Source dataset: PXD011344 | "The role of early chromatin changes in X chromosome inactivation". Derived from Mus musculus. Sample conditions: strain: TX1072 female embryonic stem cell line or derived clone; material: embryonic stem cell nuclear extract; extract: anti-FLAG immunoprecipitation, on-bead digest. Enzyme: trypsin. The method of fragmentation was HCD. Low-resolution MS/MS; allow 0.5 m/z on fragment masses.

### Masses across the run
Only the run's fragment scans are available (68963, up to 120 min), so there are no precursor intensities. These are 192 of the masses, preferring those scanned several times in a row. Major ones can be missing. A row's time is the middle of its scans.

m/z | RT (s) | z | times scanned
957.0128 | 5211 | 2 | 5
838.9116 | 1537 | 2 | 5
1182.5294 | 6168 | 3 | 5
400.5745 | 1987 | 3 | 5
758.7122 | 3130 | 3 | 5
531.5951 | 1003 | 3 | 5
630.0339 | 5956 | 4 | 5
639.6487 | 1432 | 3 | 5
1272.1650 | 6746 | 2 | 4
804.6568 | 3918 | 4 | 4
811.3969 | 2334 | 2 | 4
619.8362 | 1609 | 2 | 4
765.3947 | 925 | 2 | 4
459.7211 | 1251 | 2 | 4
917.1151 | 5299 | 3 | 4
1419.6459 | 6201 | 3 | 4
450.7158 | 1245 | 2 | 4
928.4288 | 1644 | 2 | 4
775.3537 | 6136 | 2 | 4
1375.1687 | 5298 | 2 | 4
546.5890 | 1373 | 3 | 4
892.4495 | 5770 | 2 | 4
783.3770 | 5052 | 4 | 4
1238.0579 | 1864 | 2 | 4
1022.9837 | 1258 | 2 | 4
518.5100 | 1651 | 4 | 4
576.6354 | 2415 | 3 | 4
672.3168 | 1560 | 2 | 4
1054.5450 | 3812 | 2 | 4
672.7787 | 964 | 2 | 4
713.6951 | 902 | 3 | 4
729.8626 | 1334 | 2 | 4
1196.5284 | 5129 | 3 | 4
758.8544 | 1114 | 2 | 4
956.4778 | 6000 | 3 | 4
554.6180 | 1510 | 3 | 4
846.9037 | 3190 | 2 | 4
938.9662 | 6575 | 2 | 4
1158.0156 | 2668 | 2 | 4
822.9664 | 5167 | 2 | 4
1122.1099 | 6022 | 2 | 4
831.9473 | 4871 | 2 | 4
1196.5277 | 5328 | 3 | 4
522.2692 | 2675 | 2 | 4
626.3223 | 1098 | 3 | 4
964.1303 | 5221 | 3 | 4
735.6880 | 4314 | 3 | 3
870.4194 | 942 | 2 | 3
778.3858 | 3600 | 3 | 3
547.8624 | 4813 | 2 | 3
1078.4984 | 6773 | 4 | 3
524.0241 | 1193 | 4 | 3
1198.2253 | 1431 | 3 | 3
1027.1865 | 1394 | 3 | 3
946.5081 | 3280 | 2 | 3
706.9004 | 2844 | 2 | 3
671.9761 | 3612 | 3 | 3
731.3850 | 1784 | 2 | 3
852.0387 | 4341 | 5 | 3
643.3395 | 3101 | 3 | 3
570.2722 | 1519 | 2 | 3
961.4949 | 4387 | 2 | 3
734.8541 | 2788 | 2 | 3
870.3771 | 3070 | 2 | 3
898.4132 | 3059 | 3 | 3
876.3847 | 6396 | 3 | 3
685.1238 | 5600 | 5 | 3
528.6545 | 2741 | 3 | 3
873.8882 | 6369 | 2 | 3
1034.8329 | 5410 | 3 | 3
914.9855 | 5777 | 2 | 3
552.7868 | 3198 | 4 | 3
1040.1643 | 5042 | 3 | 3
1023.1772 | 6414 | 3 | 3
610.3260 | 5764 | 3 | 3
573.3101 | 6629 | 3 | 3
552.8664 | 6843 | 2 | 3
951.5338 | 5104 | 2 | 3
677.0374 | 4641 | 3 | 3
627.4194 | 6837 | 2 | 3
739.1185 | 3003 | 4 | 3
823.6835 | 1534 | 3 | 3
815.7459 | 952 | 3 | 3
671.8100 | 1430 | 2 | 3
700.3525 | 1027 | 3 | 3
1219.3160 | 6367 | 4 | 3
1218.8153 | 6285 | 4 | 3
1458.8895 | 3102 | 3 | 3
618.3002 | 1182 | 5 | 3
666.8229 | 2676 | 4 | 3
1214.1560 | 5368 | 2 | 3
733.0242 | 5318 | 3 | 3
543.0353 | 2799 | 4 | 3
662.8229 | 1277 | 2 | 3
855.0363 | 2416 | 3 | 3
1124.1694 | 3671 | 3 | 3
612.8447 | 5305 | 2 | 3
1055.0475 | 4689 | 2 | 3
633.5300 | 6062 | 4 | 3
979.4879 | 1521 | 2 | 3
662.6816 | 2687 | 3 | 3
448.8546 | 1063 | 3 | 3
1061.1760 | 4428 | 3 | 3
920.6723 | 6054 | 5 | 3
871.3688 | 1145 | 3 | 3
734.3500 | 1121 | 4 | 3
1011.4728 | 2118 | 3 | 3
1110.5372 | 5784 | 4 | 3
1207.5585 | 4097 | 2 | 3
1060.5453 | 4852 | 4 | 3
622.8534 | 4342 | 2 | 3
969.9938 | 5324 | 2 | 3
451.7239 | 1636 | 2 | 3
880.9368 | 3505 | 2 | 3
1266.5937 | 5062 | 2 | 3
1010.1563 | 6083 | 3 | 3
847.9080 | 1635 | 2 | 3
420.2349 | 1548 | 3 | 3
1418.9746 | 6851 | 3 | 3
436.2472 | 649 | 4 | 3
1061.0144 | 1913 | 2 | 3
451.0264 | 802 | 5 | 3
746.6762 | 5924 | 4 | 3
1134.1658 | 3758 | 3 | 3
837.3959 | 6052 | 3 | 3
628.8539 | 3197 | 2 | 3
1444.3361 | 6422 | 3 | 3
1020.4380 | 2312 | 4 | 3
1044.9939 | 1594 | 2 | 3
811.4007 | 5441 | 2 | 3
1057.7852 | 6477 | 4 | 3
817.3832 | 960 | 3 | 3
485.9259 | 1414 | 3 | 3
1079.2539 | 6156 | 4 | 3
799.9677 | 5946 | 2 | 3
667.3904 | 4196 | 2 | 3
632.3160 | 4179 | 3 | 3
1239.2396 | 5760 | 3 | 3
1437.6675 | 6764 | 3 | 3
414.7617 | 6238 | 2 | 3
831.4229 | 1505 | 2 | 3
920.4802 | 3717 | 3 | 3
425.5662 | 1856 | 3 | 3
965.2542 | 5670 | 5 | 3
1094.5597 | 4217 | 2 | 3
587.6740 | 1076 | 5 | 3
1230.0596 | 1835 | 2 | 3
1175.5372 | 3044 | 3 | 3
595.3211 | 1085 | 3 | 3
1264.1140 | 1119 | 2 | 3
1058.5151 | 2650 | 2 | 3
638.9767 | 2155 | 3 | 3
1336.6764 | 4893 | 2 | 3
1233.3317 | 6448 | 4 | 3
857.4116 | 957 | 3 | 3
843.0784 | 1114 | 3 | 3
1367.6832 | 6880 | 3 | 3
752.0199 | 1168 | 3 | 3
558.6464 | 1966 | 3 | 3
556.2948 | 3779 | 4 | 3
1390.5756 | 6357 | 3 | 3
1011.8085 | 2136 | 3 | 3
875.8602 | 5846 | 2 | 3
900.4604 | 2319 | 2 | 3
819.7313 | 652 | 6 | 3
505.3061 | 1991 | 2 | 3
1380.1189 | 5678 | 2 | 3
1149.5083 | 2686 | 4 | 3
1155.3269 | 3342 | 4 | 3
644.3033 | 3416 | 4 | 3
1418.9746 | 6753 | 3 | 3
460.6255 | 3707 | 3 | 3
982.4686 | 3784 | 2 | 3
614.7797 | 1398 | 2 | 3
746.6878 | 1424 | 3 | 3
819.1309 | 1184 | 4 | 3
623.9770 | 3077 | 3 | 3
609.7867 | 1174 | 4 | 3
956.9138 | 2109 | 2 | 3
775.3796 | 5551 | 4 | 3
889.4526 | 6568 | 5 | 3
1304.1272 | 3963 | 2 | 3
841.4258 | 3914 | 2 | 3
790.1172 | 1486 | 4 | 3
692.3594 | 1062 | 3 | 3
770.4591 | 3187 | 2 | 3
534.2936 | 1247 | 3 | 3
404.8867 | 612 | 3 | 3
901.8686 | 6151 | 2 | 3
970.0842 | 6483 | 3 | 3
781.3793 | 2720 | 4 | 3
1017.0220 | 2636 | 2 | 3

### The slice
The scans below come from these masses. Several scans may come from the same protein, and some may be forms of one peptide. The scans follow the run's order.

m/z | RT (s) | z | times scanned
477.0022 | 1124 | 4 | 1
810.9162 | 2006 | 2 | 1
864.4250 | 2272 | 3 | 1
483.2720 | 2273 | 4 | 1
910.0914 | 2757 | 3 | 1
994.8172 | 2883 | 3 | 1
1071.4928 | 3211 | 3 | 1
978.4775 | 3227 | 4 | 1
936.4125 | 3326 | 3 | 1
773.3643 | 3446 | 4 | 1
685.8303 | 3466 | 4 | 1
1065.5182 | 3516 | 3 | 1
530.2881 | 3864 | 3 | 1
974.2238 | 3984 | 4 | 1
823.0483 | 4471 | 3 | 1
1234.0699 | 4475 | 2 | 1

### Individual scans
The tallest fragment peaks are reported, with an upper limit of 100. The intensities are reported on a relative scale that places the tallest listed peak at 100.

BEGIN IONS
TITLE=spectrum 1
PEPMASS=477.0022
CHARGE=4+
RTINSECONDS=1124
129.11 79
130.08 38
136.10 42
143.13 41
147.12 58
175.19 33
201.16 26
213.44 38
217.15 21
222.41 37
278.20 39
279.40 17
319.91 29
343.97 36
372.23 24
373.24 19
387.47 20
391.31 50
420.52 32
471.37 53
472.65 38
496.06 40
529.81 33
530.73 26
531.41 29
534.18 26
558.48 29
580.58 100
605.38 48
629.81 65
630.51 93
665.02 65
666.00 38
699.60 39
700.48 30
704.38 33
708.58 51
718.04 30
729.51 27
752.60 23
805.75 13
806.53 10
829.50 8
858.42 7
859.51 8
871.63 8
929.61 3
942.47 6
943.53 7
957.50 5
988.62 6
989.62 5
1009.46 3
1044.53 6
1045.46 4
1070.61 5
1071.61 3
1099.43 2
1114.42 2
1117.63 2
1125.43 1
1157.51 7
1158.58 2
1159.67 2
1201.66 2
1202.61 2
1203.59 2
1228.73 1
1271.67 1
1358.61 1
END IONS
Top hit: QRSVSQERLEDSVLMK
Posterior probability: 0.98
Other possibilities: -
Source protein: Rho GTPase-activating protein 21 (Arhgap21, Q6DFV3)
Matched peaks:
129.11,y1-H2O
143.13,b2^2+
147.12,y1
278.20,y2
343.97,b6^2+
372.23,b3
391.31,y3
471.37,b4
558.48,b5
665.02,b11^2+
699.60,b12-H2O^2+
708.58,b12^2+
718.04,y12^2+
805.75,b14-H2O^2+

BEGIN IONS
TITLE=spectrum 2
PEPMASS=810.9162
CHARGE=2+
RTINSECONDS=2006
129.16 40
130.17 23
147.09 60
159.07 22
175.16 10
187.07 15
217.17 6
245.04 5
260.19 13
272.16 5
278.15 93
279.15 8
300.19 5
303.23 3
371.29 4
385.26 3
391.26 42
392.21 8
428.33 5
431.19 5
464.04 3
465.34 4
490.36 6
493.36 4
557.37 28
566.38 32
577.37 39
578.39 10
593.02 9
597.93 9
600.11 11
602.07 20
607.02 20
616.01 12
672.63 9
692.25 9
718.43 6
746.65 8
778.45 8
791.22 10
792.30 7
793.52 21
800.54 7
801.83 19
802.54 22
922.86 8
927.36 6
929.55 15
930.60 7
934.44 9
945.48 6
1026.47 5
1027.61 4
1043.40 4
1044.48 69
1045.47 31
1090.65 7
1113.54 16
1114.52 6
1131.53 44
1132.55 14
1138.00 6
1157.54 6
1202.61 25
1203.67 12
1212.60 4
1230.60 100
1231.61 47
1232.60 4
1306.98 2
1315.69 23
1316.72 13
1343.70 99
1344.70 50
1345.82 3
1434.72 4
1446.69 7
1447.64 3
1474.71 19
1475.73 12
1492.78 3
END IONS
Against scan 1, the neutral mass is about 284.16 Da lighter. The peaks in common include that scan's y1, y2 and y3. Moved by the same mass, divided by the ion's charge: scan 1's b4 to 187.07 (b2 here), b12^2+ to 566.38 (b10^2+ here).
Top hit: SVSQERLEDSVLMK
Posterior probability: 0.99
Other possibilities: -
Source protein: Rho GTPase-activating protein 21 (Arhgap21, Q6DFV3)
Matched peaks:
129.16,y1-H2O
147.09,y1
159.07,a2
187.07,b2
260.19,y2-H2O
278.15,y2
385.26,b4-NH3
391.26,y3
392.21,y3 M+1
490.36,y4
566.38,b10^2+
577.37,y5
578.39,y5 M+1
616.01,b11^2+
672.63,b12^2+
692.25,y6
800.54,b7
801.83,precursor-H2O^2+
929.55,b8
930.60,b8 M+1
934.44,y8
1026.47,b9-H2O
1044.48,b9
1045.47,b9 M+1
1090.65,y9
1113.54,b10-H2O
1131.53,b10
1132.55,b10 M+1
1202.61,y10-NH3 or a11
1212.60,b11-H2O
1230.60,b11
1231.61,b11 M+1
1315.69,a12
1343.70,b12
1344.70,b12 M+1
1434.72,y12
1446.69,a13
1474.71,b13
1475.73,b13 M+1

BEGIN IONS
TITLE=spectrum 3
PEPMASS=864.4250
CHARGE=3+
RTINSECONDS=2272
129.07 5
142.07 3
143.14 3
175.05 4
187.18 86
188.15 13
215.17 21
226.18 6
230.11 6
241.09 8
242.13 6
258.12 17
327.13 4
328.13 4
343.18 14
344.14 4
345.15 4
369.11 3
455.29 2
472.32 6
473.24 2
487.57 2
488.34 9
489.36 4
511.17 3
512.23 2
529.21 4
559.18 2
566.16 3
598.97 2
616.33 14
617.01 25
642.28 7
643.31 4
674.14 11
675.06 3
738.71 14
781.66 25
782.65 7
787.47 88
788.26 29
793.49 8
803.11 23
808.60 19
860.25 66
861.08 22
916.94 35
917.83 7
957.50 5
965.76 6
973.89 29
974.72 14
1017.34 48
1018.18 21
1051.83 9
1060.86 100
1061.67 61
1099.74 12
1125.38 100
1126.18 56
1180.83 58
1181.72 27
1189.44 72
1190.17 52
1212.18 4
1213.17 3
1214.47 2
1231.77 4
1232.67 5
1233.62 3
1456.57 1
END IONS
Top hit: TIQESSNLNEEDTGVTNRDLISR
Posterior probability: 0.99
Other possibilities: -
Source protein: Rho GTPase-activating protein 21 (Arhgap21, Q6DFV3)
Matched peaks:
175.05,y1
187.18,a2
215.17,b2
343.18,b3
455.29,b4-NH3
472.32,b4
473.24,b4 M+1
488.34,y4
489.36,y4 M+1
559.18,b5
616.33,y11^2+
674.14,y12^2+
738.71,y13^2+
803.11,y14^2+
860.25,y15^2+ or b16^2+
916.94,b17^2+ or y16^2+
957.50,y8-NH3
973.89,y17^2+
1017.34,y18^2+
1060.86,y19^2+
1125.38,y20^2+
1189.44,y21^2+
1231.77,y11

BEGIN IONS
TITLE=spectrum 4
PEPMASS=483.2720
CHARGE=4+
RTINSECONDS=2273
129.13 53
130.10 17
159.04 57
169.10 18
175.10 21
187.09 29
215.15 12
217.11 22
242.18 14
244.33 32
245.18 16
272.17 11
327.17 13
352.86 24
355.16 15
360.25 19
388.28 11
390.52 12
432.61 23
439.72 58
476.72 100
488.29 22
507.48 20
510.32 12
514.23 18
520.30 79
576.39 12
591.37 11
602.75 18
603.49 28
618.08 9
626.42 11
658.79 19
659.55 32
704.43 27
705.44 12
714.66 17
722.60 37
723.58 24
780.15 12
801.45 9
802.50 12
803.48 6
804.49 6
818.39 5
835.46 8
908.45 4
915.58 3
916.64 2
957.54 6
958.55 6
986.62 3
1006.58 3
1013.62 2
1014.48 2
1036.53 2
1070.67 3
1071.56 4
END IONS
Top hit: EGWLQFRPLVTDKGKR
Posterior probability: 0.99
Other possibilities: -
Source protein: Rho GTPase-activating protein 21 (Arhgap21, Q6DFV3)
Matched peaks:
169.10,b2-H2O
175.10,y1
187.09,b2
352.86,y6^2+
355.16,b3-H2O
360.25,y3
439.72,y11^3+
488.29,y4
507.48,y9^2+
520.30,y13^3+
603.49,y5
658.79,y11^2+
704.43,y6
705.44,y6 M+1
1013.62,y9
1014.48,b8

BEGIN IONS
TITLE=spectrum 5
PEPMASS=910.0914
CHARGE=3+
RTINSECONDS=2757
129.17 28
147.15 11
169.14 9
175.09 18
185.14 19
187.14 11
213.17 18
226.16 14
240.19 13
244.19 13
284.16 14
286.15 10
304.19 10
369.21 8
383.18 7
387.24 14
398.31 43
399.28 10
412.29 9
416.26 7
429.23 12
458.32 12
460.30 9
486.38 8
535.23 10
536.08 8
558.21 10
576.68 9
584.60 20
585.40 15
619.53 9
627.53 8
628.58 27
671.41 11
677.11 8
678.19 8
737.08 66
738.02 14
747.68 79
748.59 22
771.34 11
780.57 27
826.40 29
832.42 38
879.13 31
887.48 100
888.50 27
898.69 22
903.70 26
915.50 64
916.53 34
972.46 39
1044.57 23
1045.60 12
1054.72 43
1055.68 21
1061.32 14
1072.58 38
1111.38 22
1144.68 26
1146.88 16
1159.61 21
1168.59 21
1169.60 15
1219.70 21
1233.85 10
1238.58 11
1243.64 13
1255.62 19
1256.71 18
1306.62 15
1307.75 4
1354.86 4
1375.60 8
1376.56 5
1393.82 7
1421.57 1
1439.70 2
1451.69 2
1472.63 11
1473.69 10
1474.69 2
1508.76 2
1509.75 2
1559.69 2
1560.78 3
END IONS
Top hit: NKDGKDQGEPVSPSEDEPFSWPGPK as its M+1 isotope
Posterior probability: 0.99
Other possibilities: -
Source protein: Rho GTPase-activating protein 21 (Arhgap21, Q6DFV3)
Matched peaks:
129.17,y1-H2O
147.15,y1
226.16,b2-NH3 or y2-H2O
244.19,y2
284.16,y3-NH3
387.24,a4
398.31,y4
399.28,y4 M+1
458.32,y8^2+
535.23,b10^2+
619.53,b12-H2O^2+
628.58,b12^2+
671.41,y6
677.11,b13^2+
737.08,y13^2+
780.57,y14^2+
826.40,b8-NH3
915.50,y8
916.53,y8 M+1
972.46,b9
1044.57,y9
1045.60,y9 M+1
1072.58,b20^2+
1159.61,y10
1168.59,b11
1169.60,b11 M+1
1238.58,b12-NH3
1255.62,b12
1256.71,b12 M+1
1375.60,y12
1376.56,y12 M+1
1439.70,b14
1472.63,y13
1473.69,y13 M+1
1559.69,y14

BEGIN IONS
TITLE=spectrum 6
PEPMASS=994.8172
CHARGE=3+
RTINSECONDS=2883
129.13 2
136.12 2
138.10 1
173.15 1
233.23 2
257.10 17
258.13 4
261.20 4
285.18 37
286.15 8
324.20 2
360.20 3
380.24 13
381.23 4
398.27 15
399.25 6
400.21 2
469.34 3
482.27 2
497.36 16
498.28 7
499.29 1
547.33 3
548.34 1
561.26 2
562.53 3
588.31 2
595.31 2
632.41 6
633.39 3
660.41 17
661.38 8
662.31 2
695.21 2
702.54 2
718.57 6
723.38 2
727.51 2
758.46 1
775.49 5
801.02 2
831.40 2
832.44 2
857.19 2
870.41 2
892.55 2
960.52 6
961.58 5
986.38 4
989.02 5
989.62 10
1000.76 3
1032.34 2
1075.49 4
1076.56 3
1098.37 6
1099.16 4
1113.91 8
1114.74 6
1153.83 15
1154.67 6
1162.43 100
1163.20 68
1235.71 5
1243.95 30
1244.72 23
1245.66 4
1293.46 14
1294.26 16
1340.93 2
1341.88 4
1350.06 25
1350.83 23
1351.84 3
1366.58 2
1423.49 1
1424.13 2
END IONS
Top hit: HFIVYPPESAIQFSYKDEENGNRGGK
Posterior probability: 0.99
Other possibilities: -
Source protein: Rho GTPase-activating protein 21 (Arhgap21, Q6DFV3)
Matched peaks:
129.13,y1-H2O
136.12,Y immonium
257.10,a2
261.20,y3
285.18,b2
380.24,b3-H2O
381.23,b3-H2O M+1
398.27,b3
469.34,a4
497.36,b4
498.28,b4 M+1
660.41,b5
661.38,b5 M+1
702.54,y7
960.52,y9
989.02,precursor-H2O^3+
1000.76,y18^2+
1075.49,y10
1113.91,y20^2+
1162.43,y21^2+
1243.95,y22^2+
1293.46,y23^2+
1350.06,y24^2+

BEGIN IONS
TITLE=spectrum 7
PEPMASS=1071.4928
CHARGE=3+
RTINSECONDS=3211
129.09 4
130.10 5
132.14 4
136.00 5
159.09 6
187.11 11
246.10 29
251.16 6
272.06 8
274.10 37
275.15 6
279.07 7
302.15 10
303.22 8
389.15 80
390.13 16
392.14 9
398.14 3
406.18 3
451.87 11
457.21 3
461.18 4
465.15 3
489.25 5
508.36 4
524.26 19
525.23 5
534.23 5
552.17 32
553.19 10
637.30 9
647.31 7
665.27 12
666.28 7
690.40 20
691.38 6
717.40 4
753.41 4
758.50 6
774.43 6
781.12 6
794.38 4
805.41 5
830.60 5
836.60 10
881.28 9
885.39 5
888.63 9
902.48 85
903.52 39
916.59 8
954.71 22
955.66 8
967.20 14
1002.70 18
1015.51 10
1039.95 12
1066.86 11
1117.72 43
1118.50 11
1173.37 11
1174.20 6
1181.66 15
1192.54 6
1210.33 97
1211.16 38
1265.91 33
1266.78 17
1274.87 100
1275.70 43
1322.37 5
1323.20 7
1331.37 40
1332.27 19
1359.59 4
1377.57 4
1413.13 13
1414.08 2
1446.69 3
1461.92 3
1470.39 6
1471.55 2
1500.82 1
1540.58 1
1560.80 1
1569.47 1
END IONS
Top hit: SWDYIEGQTEATATVNSESQIPDSNGERK
Posterior probability: 0.99
Other possibilities: -
Source protein: Rho GTPase-activating protein 21 (Arhgap21, Q6DFV3)
Matched peaks:
129.09,y1-H2O
130.10,y1-NH3
136.00,Y immonium
159.09,W immonium
246.10,a2
274.10,b2
302.15,y5^2+
389.15,b3
390.13,b3 M+1
451.87,y8^2+
489.25,y4
508.36,y9^2+
524.26,a4
534.23,b4-H2O
552.17,b4
553.19,b4 M+1
637.30,a5
647.31,b5-H2O
665.27,b5
666.28,b5 M+1
690.40,y6
691.38,y6 M+1
781.12,y14^2+
794.38,b6
805.41,y7
830.60,y15^2+
881.28,y16^2+
885.39,y8-NH3
902.48,y8
903.52,y8 M+1
916.59,y17^2+
967.20,y18^2+
1002.70,y19^2+
1015.51,y9
1066.86,y20^2+
1117.72,y21^2+
1181.66,y22^2+
1192.54,b10-NH3
1210.33,y23^2+
1274.87,y24^2+
1331.37,y25^2+
1359.59,y12
1413.13,y26^2+
1446.69,y13
1470.39,y27^2+
1560.80,y14

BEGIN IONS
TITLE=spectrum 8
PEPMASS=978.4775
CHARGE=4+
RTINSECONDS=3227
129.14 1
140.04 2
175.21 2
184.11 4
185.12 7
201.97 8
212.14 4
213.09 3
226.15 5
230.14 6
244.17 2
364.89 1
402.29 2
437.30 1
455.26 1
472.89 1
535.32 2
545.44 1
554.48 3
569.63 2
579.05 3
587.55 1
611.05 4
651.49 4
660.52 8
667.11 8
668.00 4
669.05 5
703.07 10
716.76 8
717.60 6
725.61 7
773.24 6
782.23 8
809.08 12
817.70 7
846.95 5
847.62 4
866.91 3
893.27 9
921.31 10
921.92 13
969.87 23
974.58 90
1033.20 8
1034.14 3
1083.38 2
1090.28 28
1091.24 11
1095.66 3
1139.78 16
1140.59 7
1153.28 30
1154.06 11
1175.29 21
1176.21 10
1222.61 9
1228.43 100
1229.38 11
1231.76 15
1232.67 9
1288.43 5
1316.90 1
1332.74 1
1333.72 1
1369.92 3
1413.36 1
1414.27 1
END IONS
Top hit: QTPQPLRHQSYILAVNDQETGSDTTCWLPNDARR
Posterior probability: 0.99
Other possibilities: -
Source protein: Rho GTPase-activating protein 21 (Arhgap21, Q6DFV3)
Matched peaks:
212.14,b2-H2O
230.14,b2
402.29,y3
455.26,b4
535.32,b5-NH3
667.11,y11^2+
669.05,b11^2+
725.61,b12^2+
817.70,b14^2+
846.95,y15^2+
866.91,b15^2+
1033.20,y18^2+
1090.28,y19^2+
1139.78,y20^2+
1153.28,y30^3+
1175.29,y21^2+
1222.61,y22-H2O^2+ or y32-NH3^3+
1231.76,y22^2+ or y10
1288.43,y23^2+
1369.92,y24^2+

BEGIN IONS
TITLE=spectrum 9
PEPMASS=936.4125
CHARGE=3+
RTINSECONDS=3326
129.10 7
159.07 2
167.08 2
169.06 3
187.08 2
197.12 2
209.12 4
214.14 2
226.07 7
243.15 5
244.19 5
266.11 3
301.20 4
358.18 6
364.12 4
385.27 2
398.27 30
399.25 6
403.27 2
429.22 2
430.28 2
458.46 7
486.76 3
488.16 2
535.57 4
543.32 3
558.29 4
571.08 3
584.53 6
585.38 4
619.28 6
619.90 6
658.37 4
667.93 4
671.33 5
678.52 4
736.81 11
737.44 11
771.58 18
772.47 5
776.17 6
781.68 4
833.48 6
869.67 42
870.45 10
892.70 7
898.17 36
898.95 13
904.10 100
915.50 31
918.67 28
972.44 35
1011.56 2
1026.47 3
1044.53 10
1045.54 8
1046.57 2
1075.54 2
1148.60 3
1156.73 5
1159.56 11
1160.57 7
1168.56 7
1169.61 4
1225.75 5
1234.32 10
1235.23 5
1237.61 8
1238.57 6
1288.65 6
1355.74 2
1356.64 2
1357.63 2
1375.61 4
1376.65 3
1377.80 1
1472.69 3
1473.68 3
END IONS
Top hit: NKDGKDQGEPVS[Phospho]PSEDEPFSWPGPK
Posterior probability: 0.99
Other possibilities: -
Source protein: Rho GTPase-activating protein 21 (Arhgap21, Q6DFV3)
Matched peaks:
129.10,y1-H2O
159.07,W immonium
243.15,b2
244.19,y2
301.20,y3
358.18,b3
398.27,y4
399.25,y4 M+1
486.76,b9^2+
543.32,b5
619.28,b12-H3PO4^2+
658.37,b6
667.93,b13-H3PO4^2+
671.33,y6
736.81,y13^2+
771.58,y14-H3PO4^2+ or b21-H3PO4^3+
833.48,b16-H3PO4^2+
869.67,y16-H3PO4^2+ or y15^2+
898.17,b17-H3PO4^2+
904.10,precursor-H3PO4^3+
915.50,y8
918.67,y16^2+
972.44,b9
1044.53,y9
1045.54,y9 M+1
1156.73,b21-H3PO4^2+
1159.56,y10
1160.57,y10 M+1
1168.56,b11
1169.61,b11 M+1
1225.75,y22^2+
1234.32,y23-H3PO4^2+
1237.61,b12-H3PO4
1238.57,b12-H3PO4 M+1
1288.65,y11
1357.63,y12-H2O
1375.61,y12
1376.65,y12 M+1
1472.69,y13
1473.68,y13 M+1

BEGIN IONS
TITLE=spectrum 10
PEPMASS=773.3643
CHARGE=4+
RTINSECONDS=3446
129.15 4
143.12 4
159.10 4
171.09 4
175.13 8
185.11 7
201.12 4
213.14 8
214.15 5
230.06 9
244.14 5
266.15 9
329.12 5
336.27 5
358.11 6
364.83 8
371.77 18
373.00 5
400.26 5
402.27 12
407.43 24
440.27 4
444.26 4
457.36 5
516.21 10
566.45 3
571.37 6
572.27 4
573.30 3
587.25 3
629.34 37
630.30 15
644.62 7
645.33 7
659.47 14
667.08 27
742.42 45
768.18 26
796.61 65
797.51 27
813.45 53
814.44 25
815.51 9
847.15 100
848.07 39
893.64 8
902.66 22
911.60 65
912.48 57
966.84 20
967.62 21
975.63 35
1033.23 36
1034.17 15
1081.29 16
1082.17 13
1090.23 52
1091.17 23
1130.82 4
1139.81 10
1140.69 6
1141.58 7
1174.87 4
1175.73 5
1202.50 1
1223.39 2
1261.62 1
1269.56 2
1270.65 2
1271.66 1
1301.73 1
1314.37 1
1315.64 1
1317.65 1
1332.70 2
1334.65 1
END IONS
Against scan 8, this peptide measures about 820.45 Da lighter. Recurring here: that scan's y3, y11^2+, y15^2+, y18^2+, y19^2+ and y20^2+. Shifted by that mass, divided by the ion's charge: scan 8's b14^2+ to 407.43 (b7^2+ here).
Top hit: HQSYILAVNDQETGSDTTCWLPNDARR
Posterior probability: 0.99
Other possibilities: -
Source protein: Rho GTPase-activating protein 21 (Arhgap21, Q6DFV3)
Matched peaks:
159.10,W immonium
175.13,y1
266.15,b2
336.27,b3-NH3
364.83,y6^2+
371.77,b6^2+
402.27,y3
407.43,b7^2+
516.21,b4
571.37,b10^2+
629.34,b5
630.30,b5 M+1
667.08,y11^2+
742.42,b6
768.18,y13^2+
796.61,y14^2+
813.45,b7
814.44,b7 M+1
847.15,y15^2+
902.66,y16-H2O^2+
911.60,y16^2+
975.63,y17^2+
1033.23,y18^2+
1081.29,y19-H2O^2+ or y19-NH3^2+
1090.23,y19^2+
1139.81,y20^2+
1141.58,b10
1269.56,b11
1270.65,b11 M+1
1332.70,y11

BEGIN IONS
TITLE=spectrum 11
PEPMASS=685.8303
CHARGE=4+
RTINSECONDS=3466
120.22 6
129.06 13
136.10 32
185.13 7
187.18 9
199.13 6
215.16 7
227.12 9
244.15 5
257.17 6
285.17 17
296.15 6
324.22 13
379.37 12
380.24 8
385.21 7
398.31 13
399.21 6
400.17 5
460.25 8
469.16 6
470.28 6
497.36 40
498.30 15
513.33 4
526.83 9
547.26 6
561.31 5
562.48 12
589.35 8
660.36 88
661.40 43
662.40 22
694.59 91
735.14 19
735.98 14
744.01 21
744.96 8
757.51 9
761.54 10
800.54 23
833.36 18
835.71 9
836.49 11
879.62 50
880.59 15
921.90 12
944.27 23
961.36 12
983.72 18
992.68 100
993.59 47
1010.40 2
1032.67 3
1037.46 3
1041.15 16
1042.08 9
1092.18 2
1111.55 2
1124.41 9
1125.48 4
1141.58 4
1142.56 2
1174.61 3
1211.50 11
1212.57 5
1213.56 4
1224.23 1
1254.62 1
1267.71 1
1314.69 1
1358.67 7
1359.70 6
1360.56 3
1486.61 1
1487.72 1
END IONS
Against scan 6, this peptide measures about 242.14 Da lighter. The peaks in common include scan 6's b2, b3, b4 and b5. Shifted by that mass, divided by the ion's charge: scan 6's y7 to 460.25 (y4 here), y10 to 833.36 (y7 here), y18^2+ to 879.62 (y15^2+ here), y20^2+ to 992.68 (y17^2+ here), y21^2+ to 1041.15 (y18^2+ here).
Top hit: HFIVYPPESAIQFSYKDEENGNR
Posterior probability: 0.99
Other possibilities: -
Source protein: Rho GTPase-activating protein 21 (Arhgap21, Q6DFV3)
Matched peaks:
120.22,F immonium
136.10,Y immonium
257.17,a2
285.17,b2
379.37,b6^2+
398.31,b3
460.25,y4
497.36,b4
498.30,b4 M+1
589.35,y5
660.36,b5
661.40,b5 M+1
694.59,y18^3+
744.01,y12^2+
757.51,b6
800.54,y13^2+
833.36,y7
835.71,y14^2+
879.62,y15^2+
944.27,y16^2+
961.36,y8
983.72,y17-H2O^2+ or b8
992.68,y17^2+
1041.15,y18^2+
1124.41,y9
1125.48,y9 M+1
1141.58,b10
1142.56,b10 M+1
1211.50,y10
1212.57,y10 M+1
1254.62,b11
1358.67,y11
1359.70,y11 M+1
1486.61,y12
1487.72,y12 M+1

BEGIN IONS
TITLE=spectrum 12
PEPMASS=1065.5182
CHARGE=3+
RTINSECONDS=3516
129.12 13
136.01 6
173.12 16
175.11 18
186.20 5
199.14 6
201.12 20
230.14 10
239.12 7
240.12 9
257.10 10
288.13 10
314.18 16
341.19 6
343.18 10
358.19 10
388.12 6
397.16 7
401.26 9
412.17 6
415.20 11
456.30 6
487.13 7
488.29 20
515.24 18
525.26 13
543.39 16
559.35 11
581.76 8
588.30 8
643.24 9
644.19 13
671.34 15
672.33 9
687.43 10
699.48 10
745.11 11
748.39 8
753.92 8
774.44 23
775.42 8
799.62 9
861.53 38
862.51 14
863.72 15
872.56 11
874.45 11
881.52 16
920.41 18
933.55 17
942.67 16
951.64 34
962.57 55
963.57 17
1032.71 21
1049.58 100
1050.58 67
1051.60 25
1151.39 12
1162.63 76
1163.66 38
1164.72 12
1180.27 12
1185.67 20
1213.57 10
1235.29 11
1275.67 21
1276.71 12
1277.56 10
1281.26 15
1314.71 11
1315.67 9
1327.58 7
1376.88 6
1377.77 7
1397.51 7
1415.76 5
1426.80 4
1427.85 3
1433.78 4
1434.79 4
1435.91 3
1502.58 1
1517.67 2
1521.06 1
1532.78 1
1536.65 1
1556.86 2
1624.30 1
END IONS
Top hit: SLLTQKPHC[Trioxidation]EETGSDSGTLLSTSSQASLLR
Posterior probability: 0.80
Other possibilities: -
Source protein: Rho GTPase-activating protein 21 (Arhgap21, Q6DFV3), if the peptide is right
Matched peaks:
173.12,a2
175.11,y1
201.12,b2
288.13,y2
314.18,b3
397.16,b4-H2O
401.26,y3
415.20,b4
488.29,y4
525.26,b5-H2O or y10^2+
543.39,b5
559.35,y5
671.34,b6
687.43,y6
745.11,b21^3+
774.44,y7
775.42,y7 M+1
861.53,y8
862.51,y8 M+1
872.56,b16-H2O^2+
881.52,b16^2+ or y18-H2O^2+
951.64,b18-H2O^2+
962.57,y9
963.57,y9 M+1
1049.58,y10
1050.58,y10 M+1
1162.63,y11
1163.66,y11 M+1
1185.67,b10
1275.67,y12
1276.71,y12 M+1
1314.71,b11
1315.67,b11 M+1
1376.88,y13
1377.77,y13 M+1
1433.78,y14
1434.79,y14 M+1

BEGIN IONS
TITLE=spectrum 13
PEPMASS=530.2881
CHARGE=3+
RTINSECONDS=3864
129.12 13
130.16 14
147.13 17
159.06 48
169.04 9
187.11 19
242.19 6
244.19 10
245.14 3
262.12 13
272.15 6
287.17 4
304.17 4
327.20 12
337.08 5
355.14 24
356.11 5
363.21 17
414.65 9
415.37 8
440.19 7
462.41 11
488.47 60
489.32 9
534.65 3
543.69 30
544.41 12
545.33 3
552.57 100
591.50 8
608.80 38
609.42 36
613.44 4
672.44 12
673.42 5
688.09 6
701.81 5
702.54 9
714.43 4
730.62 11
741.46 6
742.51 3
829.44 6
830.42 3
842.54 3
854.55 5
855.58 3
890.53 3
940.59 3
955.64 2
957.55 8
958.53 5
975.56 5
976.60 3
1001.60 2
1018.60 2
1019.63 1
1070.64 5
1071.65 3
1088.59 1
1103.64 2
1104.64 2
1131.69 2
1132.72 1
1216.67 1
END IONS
Compared with scan 4, the neutral mass is about 341.22 Da lighter. The peaks in common include that scan's b2. Shifted by that mass, divided by the ion's charge: scan 4's y4 to 147.13 (y1 here), y5 to 262.12 (y2 here), y6 to 363.21 (y3 here), y9 to 672.44 (y6 here), y11^2+ to 488.47 (y8^2+ here).
Top hit: EGWLQFRPLVTDK
Posterior probability: 0.99
Other possibilities: -
Source protein: Rho GTPase-activating protein 21 (Arhgap21, Q6DFV3)
Matched peaks:
129.12,y1-H2O
130.16,y1-NH3
147.13,y1
169.04,b2-H2O
187.11,b2
244.19,y2-H2O
262.12,y2
355.14,b3-H2O
356.11,b3-H2O M+1
363.21,y3
414.65,y7^2+
462.41,y4
488.47,y8^2+
552.57,y9^2+
608.80,y10^2+
672.44,y6
673.42,y6 M+1
730.62,y12^2+
957.55,y8-H2O
975.56,y8
976.60,y8 M+1
1103.64,y9
1104.64,y9 M+1
1216.67,y10

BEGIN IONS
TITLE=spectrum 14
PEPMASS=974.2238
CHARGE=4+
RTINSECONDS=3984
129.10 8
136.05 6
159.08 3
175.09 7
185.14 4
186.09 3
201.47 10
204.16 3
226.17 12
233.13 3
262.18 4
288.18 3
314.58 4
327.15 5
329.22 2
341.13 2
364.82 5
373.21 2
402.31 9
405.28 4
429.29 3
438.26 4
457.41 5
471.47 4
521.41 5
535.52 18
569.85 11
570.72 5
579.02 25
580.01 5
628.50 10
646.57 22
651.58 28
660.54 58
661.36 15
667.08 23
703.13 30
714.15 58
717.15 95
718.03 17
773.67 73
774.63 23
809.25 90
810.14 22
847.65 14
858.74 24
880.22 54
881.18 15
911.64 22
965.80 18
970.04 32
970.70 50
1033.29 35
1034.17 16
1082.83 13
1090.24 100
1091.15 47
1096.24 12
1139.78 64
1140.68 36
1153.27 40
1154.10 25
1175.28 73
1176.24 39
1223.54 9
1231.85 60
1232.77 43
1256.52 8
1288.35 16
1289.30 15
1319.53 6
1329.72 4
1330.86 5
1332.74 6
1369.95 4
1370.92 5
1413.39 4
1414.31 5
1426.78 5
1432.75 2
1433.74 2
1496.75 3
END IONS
Against scan 8, this peptide measures about 17.01 Da lighter. Shared peaks include scan 8's y11^2+, y18^2+, y19^2+, y20^2+, y21^2+, y23^2+, y24^2+ and y30^3+. Moved by the same mass, divided by the ion's charge: scan 8's b4 to 438.26, b11^2+ to 660.54, b12^2+ to 717.15, b14^2+ to 809.25, b15^2+ to 858.74.
Top hit: [Gln->pyro-Glu]-QTPQPLRHQSYILAVNDQETGSDTTCWLPNDARR
Posterior probability: 0.99
Other possibilities: -
Source protein: Rho GTPase-activating protein 21 (Arhgap21, Q6DFV3)
Matched peaks:
136.05,Y immonium
159.08,W immonium
175.09,y1
185.14,a2
364.82,y6^2+
402.31,y3
438.26,b4
471.47,b8^2+
535.52,b9^2+
579.02,b10^2+
660.54,b11^2+
667.08,y11^2+
717.15,b12^2+
773.67,b13^2+
809.25,b14^2+
858.74,b15^2+
911.64,y16^2+
970.04,precursor-H2O^4+
1033.29,y18^2+
1090.24,y19^2+
1139.78,y20^2+
1153.27,y30^3+
1175.28,y21^2+
1231.85,y22^2+
1288.35,y23^2+
1319.53,b11
1332.74,y11
1369.95,y24^2+
1413.39,y25^2+
1432.75,b12
1433.74,b12 M+1

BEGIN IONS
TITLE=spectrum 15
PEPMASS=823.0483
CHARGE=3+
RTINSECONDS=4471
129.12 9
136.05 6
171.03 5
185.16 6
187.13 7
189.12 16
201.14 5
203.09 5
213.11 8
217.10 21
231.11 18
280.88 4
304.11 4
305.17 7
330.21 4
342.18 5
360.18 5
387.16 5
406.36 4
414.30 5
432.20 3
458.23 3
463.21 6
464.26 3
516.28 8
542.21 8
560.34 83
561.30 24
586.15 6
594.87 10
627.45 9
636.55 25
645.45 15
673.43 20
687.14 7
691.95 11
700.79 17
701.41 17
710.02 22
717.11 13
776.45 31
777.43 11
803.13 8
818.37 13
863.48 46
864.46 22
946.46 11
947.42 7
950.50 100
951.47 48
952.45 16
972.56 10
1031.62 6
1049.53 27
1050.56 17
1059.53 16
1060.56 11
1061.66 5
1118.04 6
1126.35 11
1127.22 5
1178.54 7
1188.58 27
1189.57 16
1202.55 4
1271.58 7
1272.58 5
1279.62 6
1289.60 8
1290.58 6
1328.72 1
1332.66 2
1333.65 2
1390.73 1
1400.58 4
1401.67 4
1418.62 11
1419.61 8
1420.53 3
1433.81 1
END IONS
Top hit: SESTFEHQLETEVSSCLPGTSAK
Posterior probability: 0.99
Other possibilities: -
Source protein: Rho GTPase-activating protein 21 (Arhgap21, Q6DFV3)
Matched peaks:
129.12,y1-H2O
189.12,a2
201.14,y2-NH3
217.10,b2
280.88,y6^2+
304.11,b3
305.17,y3
387.16,b4-H2O
406.36,y4
432.20,y9^2+
463.21,y5
516.28,y11-H2O^2+
560.34,y6
561.30,y6 M+1
594.87,b10^2+
636.55,b11-H2O^2+
645.45,b11^2+
673.43,y7
700.79,b12-H2O^2+
710.02,b12^2+
776.45,y8
777.43,y8 M+1
803.13,b14^2+
818.37,b7
863.48,y9
864.46,y9 M+1
946.46,b8
947.42,b8 M+1
950.50,y10
951.47,y10 M+1
1049.53,y11
1050.56,y11 M+1
1059.53,b9
1060.56,b9 M+1
1126.35,y21^2+
1178.54,y12
1188.58,b10
1189.57,b10 M+1
1271.58,b11-H2O
1279.62,y13
1289.60,b11
1290.58,b11 M+1
1390.73,y14-H2O
1418.62,b12
1419.61,b12 M+1

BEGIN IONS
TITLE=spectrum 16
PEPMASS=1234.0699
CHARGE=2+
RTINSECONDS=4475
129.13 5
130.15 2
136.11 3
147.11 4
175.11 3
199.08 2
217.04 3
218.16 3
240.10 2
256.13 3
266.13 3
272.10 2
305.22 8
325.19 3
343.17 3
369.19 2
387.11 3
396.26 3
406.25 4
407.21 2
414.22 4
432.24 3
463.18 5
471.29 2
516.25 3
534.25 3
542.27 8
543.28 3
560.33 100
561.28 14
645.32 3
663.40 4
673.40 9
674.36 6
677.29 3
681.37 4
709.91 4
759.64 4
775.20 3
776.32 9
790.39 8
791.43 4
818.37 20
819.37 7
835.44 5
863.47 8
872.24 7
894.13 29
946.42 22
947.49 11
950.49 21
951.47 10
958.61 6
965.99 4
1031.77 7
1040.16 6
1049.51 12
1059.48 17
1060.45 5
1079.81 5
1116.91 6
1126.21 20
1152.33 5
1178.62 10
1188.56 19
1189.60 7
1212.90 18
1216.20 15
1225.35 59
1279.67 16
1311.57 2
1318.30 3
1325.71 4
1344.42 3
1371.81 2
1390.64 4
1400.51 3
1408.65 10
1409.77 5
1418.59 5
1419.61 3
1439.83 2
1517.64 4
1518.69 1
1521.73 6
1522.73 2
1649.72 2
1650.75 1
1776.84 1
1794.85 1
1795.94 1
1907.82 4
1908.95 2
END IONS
The same neutral mass as scan 15, in a different charge state and at about the same time. The peaks in common include scan 15's y7, y8, y9, y10, y11, y12, y13 and y21^2+.
Top hit: SESTFEHQLETEVSSCLPGTSAK
Posterior probability: 0.99
Other possibilities: -
Source protein: Rho GTPase-activating protein 21 (Arhgap21, Q6DFV3)
Matched peaks:
129.13,y1-H2O
147.11,y1
199.08,b2-H2O
217.04,b2
218.16,y2
305.22,y3
387.11,b4-H2O
406.25,y4
463.18,y5
534.25,b5-H2O
542.27,y6-H2O
560.33,y6
561.28,y6 M+1
663.40,b6-H2O
673.40,y7
681.37,b6
776.32,y8
790.39,a7
818.37,b7
819.37,b7 M+1
863.47,y9
894.13,y17^2+
946.42,b8
947.49,b8 M+1
950.49,y10
951.47,y10 M+1
958.61,y18^2+
1049.51,y11
1059.48,b9
1060.45,b9 M+1
1126.21,y21^2+
1178.62,y12
1188.56,b10
1189.60,b10 M+1
1225.35,precursor-H2O^2+
1279.67,y13
1408.65,y14
1409.77,y14 M+1
1418.59,b12
1419.61,b12 M+1
1517.64,b13
1518.69,b13 M+1
1521.73,y15
1522.73,y15 M+1
1776.84,b16-H2O
1794.85,b16
1795.94,b16 M+1
1907.82,b17
1908.95,b17 M+1

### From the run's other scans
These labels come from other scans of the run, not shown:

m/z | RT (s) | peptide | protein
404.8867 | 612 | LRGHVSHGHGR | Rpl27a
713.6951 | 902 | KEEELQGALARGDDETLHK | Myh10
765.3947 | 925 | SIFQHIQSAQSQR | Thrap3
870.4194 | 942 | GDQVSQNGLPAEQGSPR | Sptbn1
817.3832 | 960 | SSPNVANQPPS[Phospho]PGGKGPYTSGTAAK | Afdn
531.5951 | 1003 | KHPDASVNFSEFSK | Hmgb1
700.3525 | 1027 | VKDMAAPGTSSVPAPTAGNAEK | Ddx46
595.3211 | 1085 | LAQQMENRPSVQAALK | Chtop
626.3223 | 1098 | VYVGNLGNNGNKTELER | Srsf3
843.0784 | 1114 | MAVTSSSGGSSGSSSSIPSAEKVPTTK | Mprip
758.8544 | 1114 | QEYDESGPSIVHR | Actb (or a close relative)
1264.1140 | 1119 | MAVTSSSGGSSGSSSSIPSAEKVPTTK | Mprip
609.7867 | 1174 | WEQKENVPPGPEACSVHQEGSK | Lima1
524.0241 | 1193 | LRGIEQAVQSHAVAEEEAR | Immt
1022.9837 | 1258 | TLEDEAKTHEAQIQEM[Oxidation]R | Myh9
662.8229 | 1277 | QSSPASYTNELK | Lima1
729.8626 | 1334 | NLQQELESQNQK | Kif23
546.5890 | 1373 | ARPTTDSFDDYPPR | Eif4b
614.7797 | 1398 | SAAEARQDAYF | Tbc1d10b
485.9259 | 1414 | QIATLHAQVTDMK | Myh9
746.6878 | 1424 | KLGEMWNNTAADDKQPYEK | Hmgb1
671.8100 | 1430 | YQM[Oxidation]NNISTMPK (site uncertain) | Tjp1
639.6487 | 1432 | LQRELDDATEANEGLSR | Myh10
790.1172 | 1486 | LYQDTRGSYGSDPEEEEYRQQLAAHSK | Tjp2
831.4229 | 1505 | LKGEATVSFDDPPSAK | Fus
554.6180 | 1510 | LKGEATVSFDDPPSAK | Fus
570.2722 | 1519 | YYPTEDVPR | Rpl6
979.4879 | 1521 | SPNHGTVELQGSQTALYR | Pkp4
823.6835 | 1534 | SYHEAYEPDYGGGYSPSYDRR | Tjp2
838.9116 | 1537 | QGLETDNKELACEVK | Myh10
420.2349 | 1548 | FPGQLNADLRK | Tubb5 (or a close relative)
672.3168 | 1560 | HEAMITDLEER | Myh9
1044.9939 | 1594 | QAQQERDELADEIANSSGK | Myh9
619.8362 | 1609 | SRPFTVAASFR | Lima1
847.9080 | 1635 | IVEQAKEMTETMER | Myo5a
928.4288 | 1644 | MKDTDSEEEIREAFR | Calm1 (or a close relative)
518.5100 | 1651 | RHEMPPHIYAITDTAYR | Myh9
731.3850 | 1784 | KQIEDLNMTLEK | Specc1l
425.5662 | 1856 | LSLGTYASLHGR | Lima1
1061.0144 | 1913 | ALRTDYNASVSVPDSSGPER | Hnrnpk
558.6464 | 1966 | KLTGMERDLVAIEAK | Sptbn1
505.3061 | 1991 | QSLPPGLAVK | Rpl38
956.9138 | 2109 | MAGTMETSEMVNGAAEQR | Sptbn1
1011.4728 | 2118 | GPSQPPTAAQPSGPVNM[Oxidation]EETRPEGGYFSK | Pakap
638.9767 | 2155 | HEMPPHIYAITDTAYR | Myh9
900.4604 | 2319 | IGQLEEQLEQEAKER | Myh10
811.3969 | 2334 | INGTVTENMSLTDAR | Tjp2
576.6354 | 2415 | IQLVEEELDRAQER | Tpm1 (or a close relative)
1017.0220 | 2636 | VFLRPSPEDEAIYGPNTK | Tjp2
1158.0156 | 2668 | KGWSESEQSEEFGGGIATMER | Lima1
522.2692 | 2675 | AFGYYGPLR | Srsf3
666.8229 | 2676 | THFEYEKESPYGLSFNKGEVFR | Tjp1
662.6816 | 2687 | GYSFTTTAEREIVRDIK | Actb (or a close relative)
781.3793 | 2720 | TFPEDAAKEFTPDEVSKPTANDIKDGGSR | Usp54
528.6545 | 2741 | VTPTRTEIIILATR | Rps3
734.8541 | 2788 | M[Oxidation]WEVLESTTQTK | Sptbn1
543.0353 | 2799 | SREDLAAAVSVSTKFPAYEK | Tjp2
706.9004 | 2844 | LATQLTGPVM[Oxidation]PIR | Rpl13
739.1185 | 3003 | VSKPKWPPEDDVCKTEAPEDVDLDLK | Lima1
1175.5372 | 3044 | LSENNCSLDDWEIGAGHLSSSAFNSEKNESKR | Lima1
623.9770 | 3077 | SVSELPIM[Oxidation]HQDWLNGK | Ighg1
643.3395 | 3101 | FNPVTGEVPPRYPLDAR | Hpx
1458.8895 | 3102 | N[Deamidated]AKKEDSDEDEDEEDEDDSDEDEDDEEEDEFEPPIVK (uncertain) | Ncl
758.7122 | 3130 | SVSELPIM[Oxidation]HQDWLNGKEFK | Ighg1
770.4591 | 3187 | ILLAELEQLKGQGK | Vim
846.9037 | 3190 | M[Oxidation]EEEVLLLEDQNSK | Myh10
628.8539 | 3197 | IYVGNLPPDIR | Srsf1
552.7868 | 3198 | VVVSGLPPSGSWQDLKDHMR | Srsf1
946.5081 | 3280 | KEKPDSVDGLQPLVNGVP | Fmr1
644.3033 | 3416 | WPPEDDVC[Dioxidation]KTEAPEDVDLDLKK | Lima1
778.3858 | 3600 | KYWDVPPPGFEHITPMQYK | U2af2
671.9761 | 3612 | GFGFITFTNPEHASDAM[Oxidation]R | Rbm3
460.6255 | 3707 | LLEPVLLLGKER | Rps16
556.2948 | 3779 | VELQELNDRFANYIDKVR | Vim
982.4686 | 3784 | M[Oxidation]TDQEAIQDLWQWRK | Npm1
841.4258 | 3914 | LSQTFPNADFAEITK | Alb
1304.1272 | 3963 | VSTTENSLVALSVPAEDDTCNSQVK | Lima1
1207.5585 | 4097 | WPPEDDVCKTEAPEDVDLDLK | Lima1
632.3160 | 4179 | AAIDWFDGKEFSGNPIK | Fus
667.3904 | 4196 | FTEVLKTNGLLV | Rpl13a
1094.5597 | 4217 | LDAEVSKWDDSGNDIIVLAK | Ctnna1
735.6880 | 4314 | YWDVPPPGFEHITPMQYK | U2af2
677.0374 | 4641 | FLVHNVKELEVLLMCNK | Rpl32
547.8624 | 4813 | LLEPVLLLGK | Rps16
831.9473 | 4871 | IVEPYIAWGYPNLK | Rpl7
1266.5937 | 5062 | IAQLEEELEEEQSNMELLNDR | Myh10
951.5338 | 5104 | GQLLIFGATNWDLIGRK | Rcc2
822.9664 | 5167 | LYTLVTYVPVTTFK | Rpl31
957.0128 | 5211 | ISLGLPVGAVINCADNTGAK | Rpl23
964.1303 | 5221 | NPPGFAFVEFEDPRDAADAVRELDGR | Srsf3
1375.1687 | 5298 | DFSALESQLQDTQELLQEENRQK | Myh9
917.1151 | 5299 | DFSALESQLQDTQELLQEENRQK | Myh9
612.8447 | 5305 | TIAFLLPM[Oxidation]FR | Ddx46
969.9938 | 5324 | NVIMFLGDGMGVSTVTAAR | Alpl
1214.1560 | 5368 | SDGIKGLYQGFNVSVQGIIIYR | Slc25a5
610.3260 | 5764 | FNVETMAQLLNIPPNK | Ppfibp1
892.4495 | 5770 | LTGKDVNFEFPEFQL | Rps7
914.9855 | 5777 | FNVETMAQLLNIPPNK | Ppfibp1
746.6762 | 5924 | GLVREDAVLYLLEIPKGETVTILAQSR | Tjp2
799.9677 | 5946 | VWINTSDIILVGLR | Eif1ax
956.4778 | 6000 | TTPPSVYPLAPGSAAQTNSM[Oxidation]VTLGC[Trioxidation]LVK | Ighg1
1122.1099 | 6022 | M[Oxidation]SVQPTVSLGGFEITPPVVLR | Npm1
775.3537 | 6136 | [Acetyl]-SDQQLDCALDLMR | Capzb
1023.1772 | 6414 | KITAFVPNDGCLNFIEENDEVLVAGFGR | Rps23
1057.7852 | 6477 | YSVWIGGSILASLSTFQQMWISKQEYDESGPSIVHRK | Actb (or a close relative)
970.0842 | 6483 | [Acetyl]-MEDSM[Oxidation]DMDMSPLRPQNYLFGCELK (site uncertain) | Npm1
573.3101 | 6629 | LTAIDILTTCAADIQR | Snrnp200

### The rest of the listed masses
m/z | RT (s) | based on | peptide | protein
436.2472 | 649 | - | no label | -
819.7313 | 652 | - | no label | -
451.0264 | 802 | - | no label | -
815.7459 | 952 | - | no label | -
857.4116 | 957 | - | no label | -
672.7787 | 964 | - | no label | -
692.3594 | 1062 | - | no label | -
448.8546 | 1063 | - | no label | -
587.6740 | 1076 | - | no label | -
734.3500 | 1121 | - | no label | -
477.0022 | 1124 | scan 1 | QRSVSQERLEDSVLMK | Arhgap21
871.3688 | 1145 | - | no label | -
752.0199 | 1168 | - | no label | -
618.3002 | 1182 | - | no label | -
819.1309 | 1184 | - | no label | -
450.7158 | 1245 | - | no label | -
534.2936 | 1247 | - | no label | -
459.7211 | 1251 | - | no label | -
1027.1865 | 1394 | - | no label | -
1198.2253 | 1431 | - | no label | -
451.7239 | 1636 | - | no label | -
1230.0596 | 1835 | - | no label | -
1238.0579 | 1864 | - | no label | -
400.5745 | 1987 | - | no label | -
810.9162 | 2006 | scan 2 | SVSQERLEDSVLMK | Arhgap21
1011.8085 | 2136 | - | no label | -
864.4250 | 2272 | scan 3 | TIQESSNLNEEDTGVTNRDLISR | Arhgap21
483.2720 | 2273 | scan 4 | EGWLQFRPLVTDKGKR | Arhgap21
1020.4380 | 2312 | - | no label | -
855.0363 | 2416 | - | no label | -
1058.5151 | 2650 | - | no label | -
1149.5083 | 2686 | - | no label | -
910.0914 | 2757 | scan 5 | NKDGKDQGEPVSPSEDEPFSWPGPK as its M+1 isotope | Arhgap21
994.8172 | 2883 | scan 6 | HFIVYPPESAIQFSYKDEENGNRGGK | Arhgap21
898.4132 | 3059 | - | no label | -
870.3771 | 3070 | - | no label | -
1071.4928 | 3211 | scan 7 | SWDYIEGQTEATATVNSESQIPDSNGERK | Arhgap21
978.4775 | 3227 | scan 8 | QTPQPLRHQSYILAVNDQETGSDTTCWLPNDARR | Arhgap21
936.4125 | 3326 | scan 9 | NKDGKDQGEPVS[Phospho]PSEDEPFSWPGPK | Arhgap21
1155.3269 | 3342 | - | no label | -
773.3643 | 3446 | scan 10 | HQSYILAVNDQETGSDTTCWLPNDARR | Arhgap21
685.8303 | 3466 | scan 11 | HFIVYPPESAIQFSYKDEENGNR | Arhgap21
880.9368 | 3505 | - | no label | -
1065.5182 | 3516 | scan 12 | SLLTQKPHC[Trioxidation]EETGSDSGTLLSTSSQASLLR (uncertain) | Arhgap21, if the peptide is right
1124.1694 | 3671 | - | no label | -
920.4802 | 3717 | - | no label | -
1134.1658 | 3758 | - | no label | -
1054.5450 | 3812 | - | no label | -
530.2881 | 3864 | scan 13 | EGWLQFRPLVTDK | Arhgap21
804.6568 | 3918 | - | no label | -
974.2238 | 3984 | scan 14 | [Gln->pyro-Glu]-QTPQPLRHQSYILAVNDQETGSDTTCWLPNDARR | Arhgap21
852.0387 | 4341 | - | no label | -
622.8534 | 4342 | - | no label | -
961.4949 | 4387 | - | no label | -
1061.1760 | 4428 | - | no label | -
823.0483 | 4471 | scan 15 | SESTFEHQLETEVSSCLPGTSAK | Arhgap21
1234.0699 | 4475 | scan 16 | SESTFEHQLETEVSSCLPGTSAK | Arhgap21
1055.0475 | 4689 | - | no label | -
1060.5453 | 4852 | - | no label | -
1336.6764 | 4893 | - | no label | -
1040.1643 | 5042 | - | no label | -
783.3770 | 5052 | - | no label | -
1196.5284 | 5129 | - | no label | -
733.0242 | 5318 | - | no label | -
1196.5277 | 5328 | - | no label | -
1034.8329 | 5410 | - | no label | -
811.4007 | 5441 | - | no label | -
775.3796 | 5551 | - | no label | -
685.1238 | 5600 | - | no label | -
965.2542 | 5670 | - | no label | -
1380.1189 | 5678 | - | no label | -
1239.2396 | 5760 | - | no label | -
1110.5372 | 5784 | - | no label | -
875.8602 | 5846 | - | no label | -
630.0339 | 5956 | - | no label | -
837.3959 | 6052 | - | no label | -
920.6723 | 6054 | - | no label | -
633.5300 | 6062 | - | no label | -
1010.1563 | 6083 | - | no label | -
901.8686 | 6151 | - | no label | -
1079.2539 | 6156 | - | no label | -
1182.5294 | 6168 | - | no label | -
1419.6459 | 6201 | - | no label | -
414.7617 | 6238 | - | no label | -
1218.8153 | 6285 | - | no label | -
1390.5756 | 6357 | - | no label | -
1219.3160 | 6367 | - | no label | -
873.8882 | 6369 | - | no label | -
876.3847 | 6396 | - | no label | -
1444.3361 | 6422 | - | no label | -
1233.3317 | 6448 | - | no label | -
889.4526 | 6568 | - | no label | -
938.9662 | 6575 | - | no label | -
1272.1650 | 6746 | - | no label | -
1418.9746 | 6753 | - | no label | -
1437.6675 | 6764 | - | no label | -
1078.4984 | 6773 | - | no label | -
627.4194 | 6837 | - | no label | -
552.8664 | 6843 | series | probably an ethoxylated polymer, in a series with steps of C2H4O | -
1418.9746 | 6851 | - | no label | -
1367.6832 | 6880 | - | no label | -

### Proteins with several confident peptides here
- Scans 1, 2, 3, 4, 5, 6, 7, 8, 9, 10, 11, 13, 14, 15 and 16: 12 peptides of Rho GTPase-activating protein 21 (Arhgap21, Q6DFV3). These scans cover residues 31-55, 72-97, 450-465, 490-518, 663-685, 740-773, 929-944 and 1028-1050 of its 1945 residues. Scan 12 may belong here too.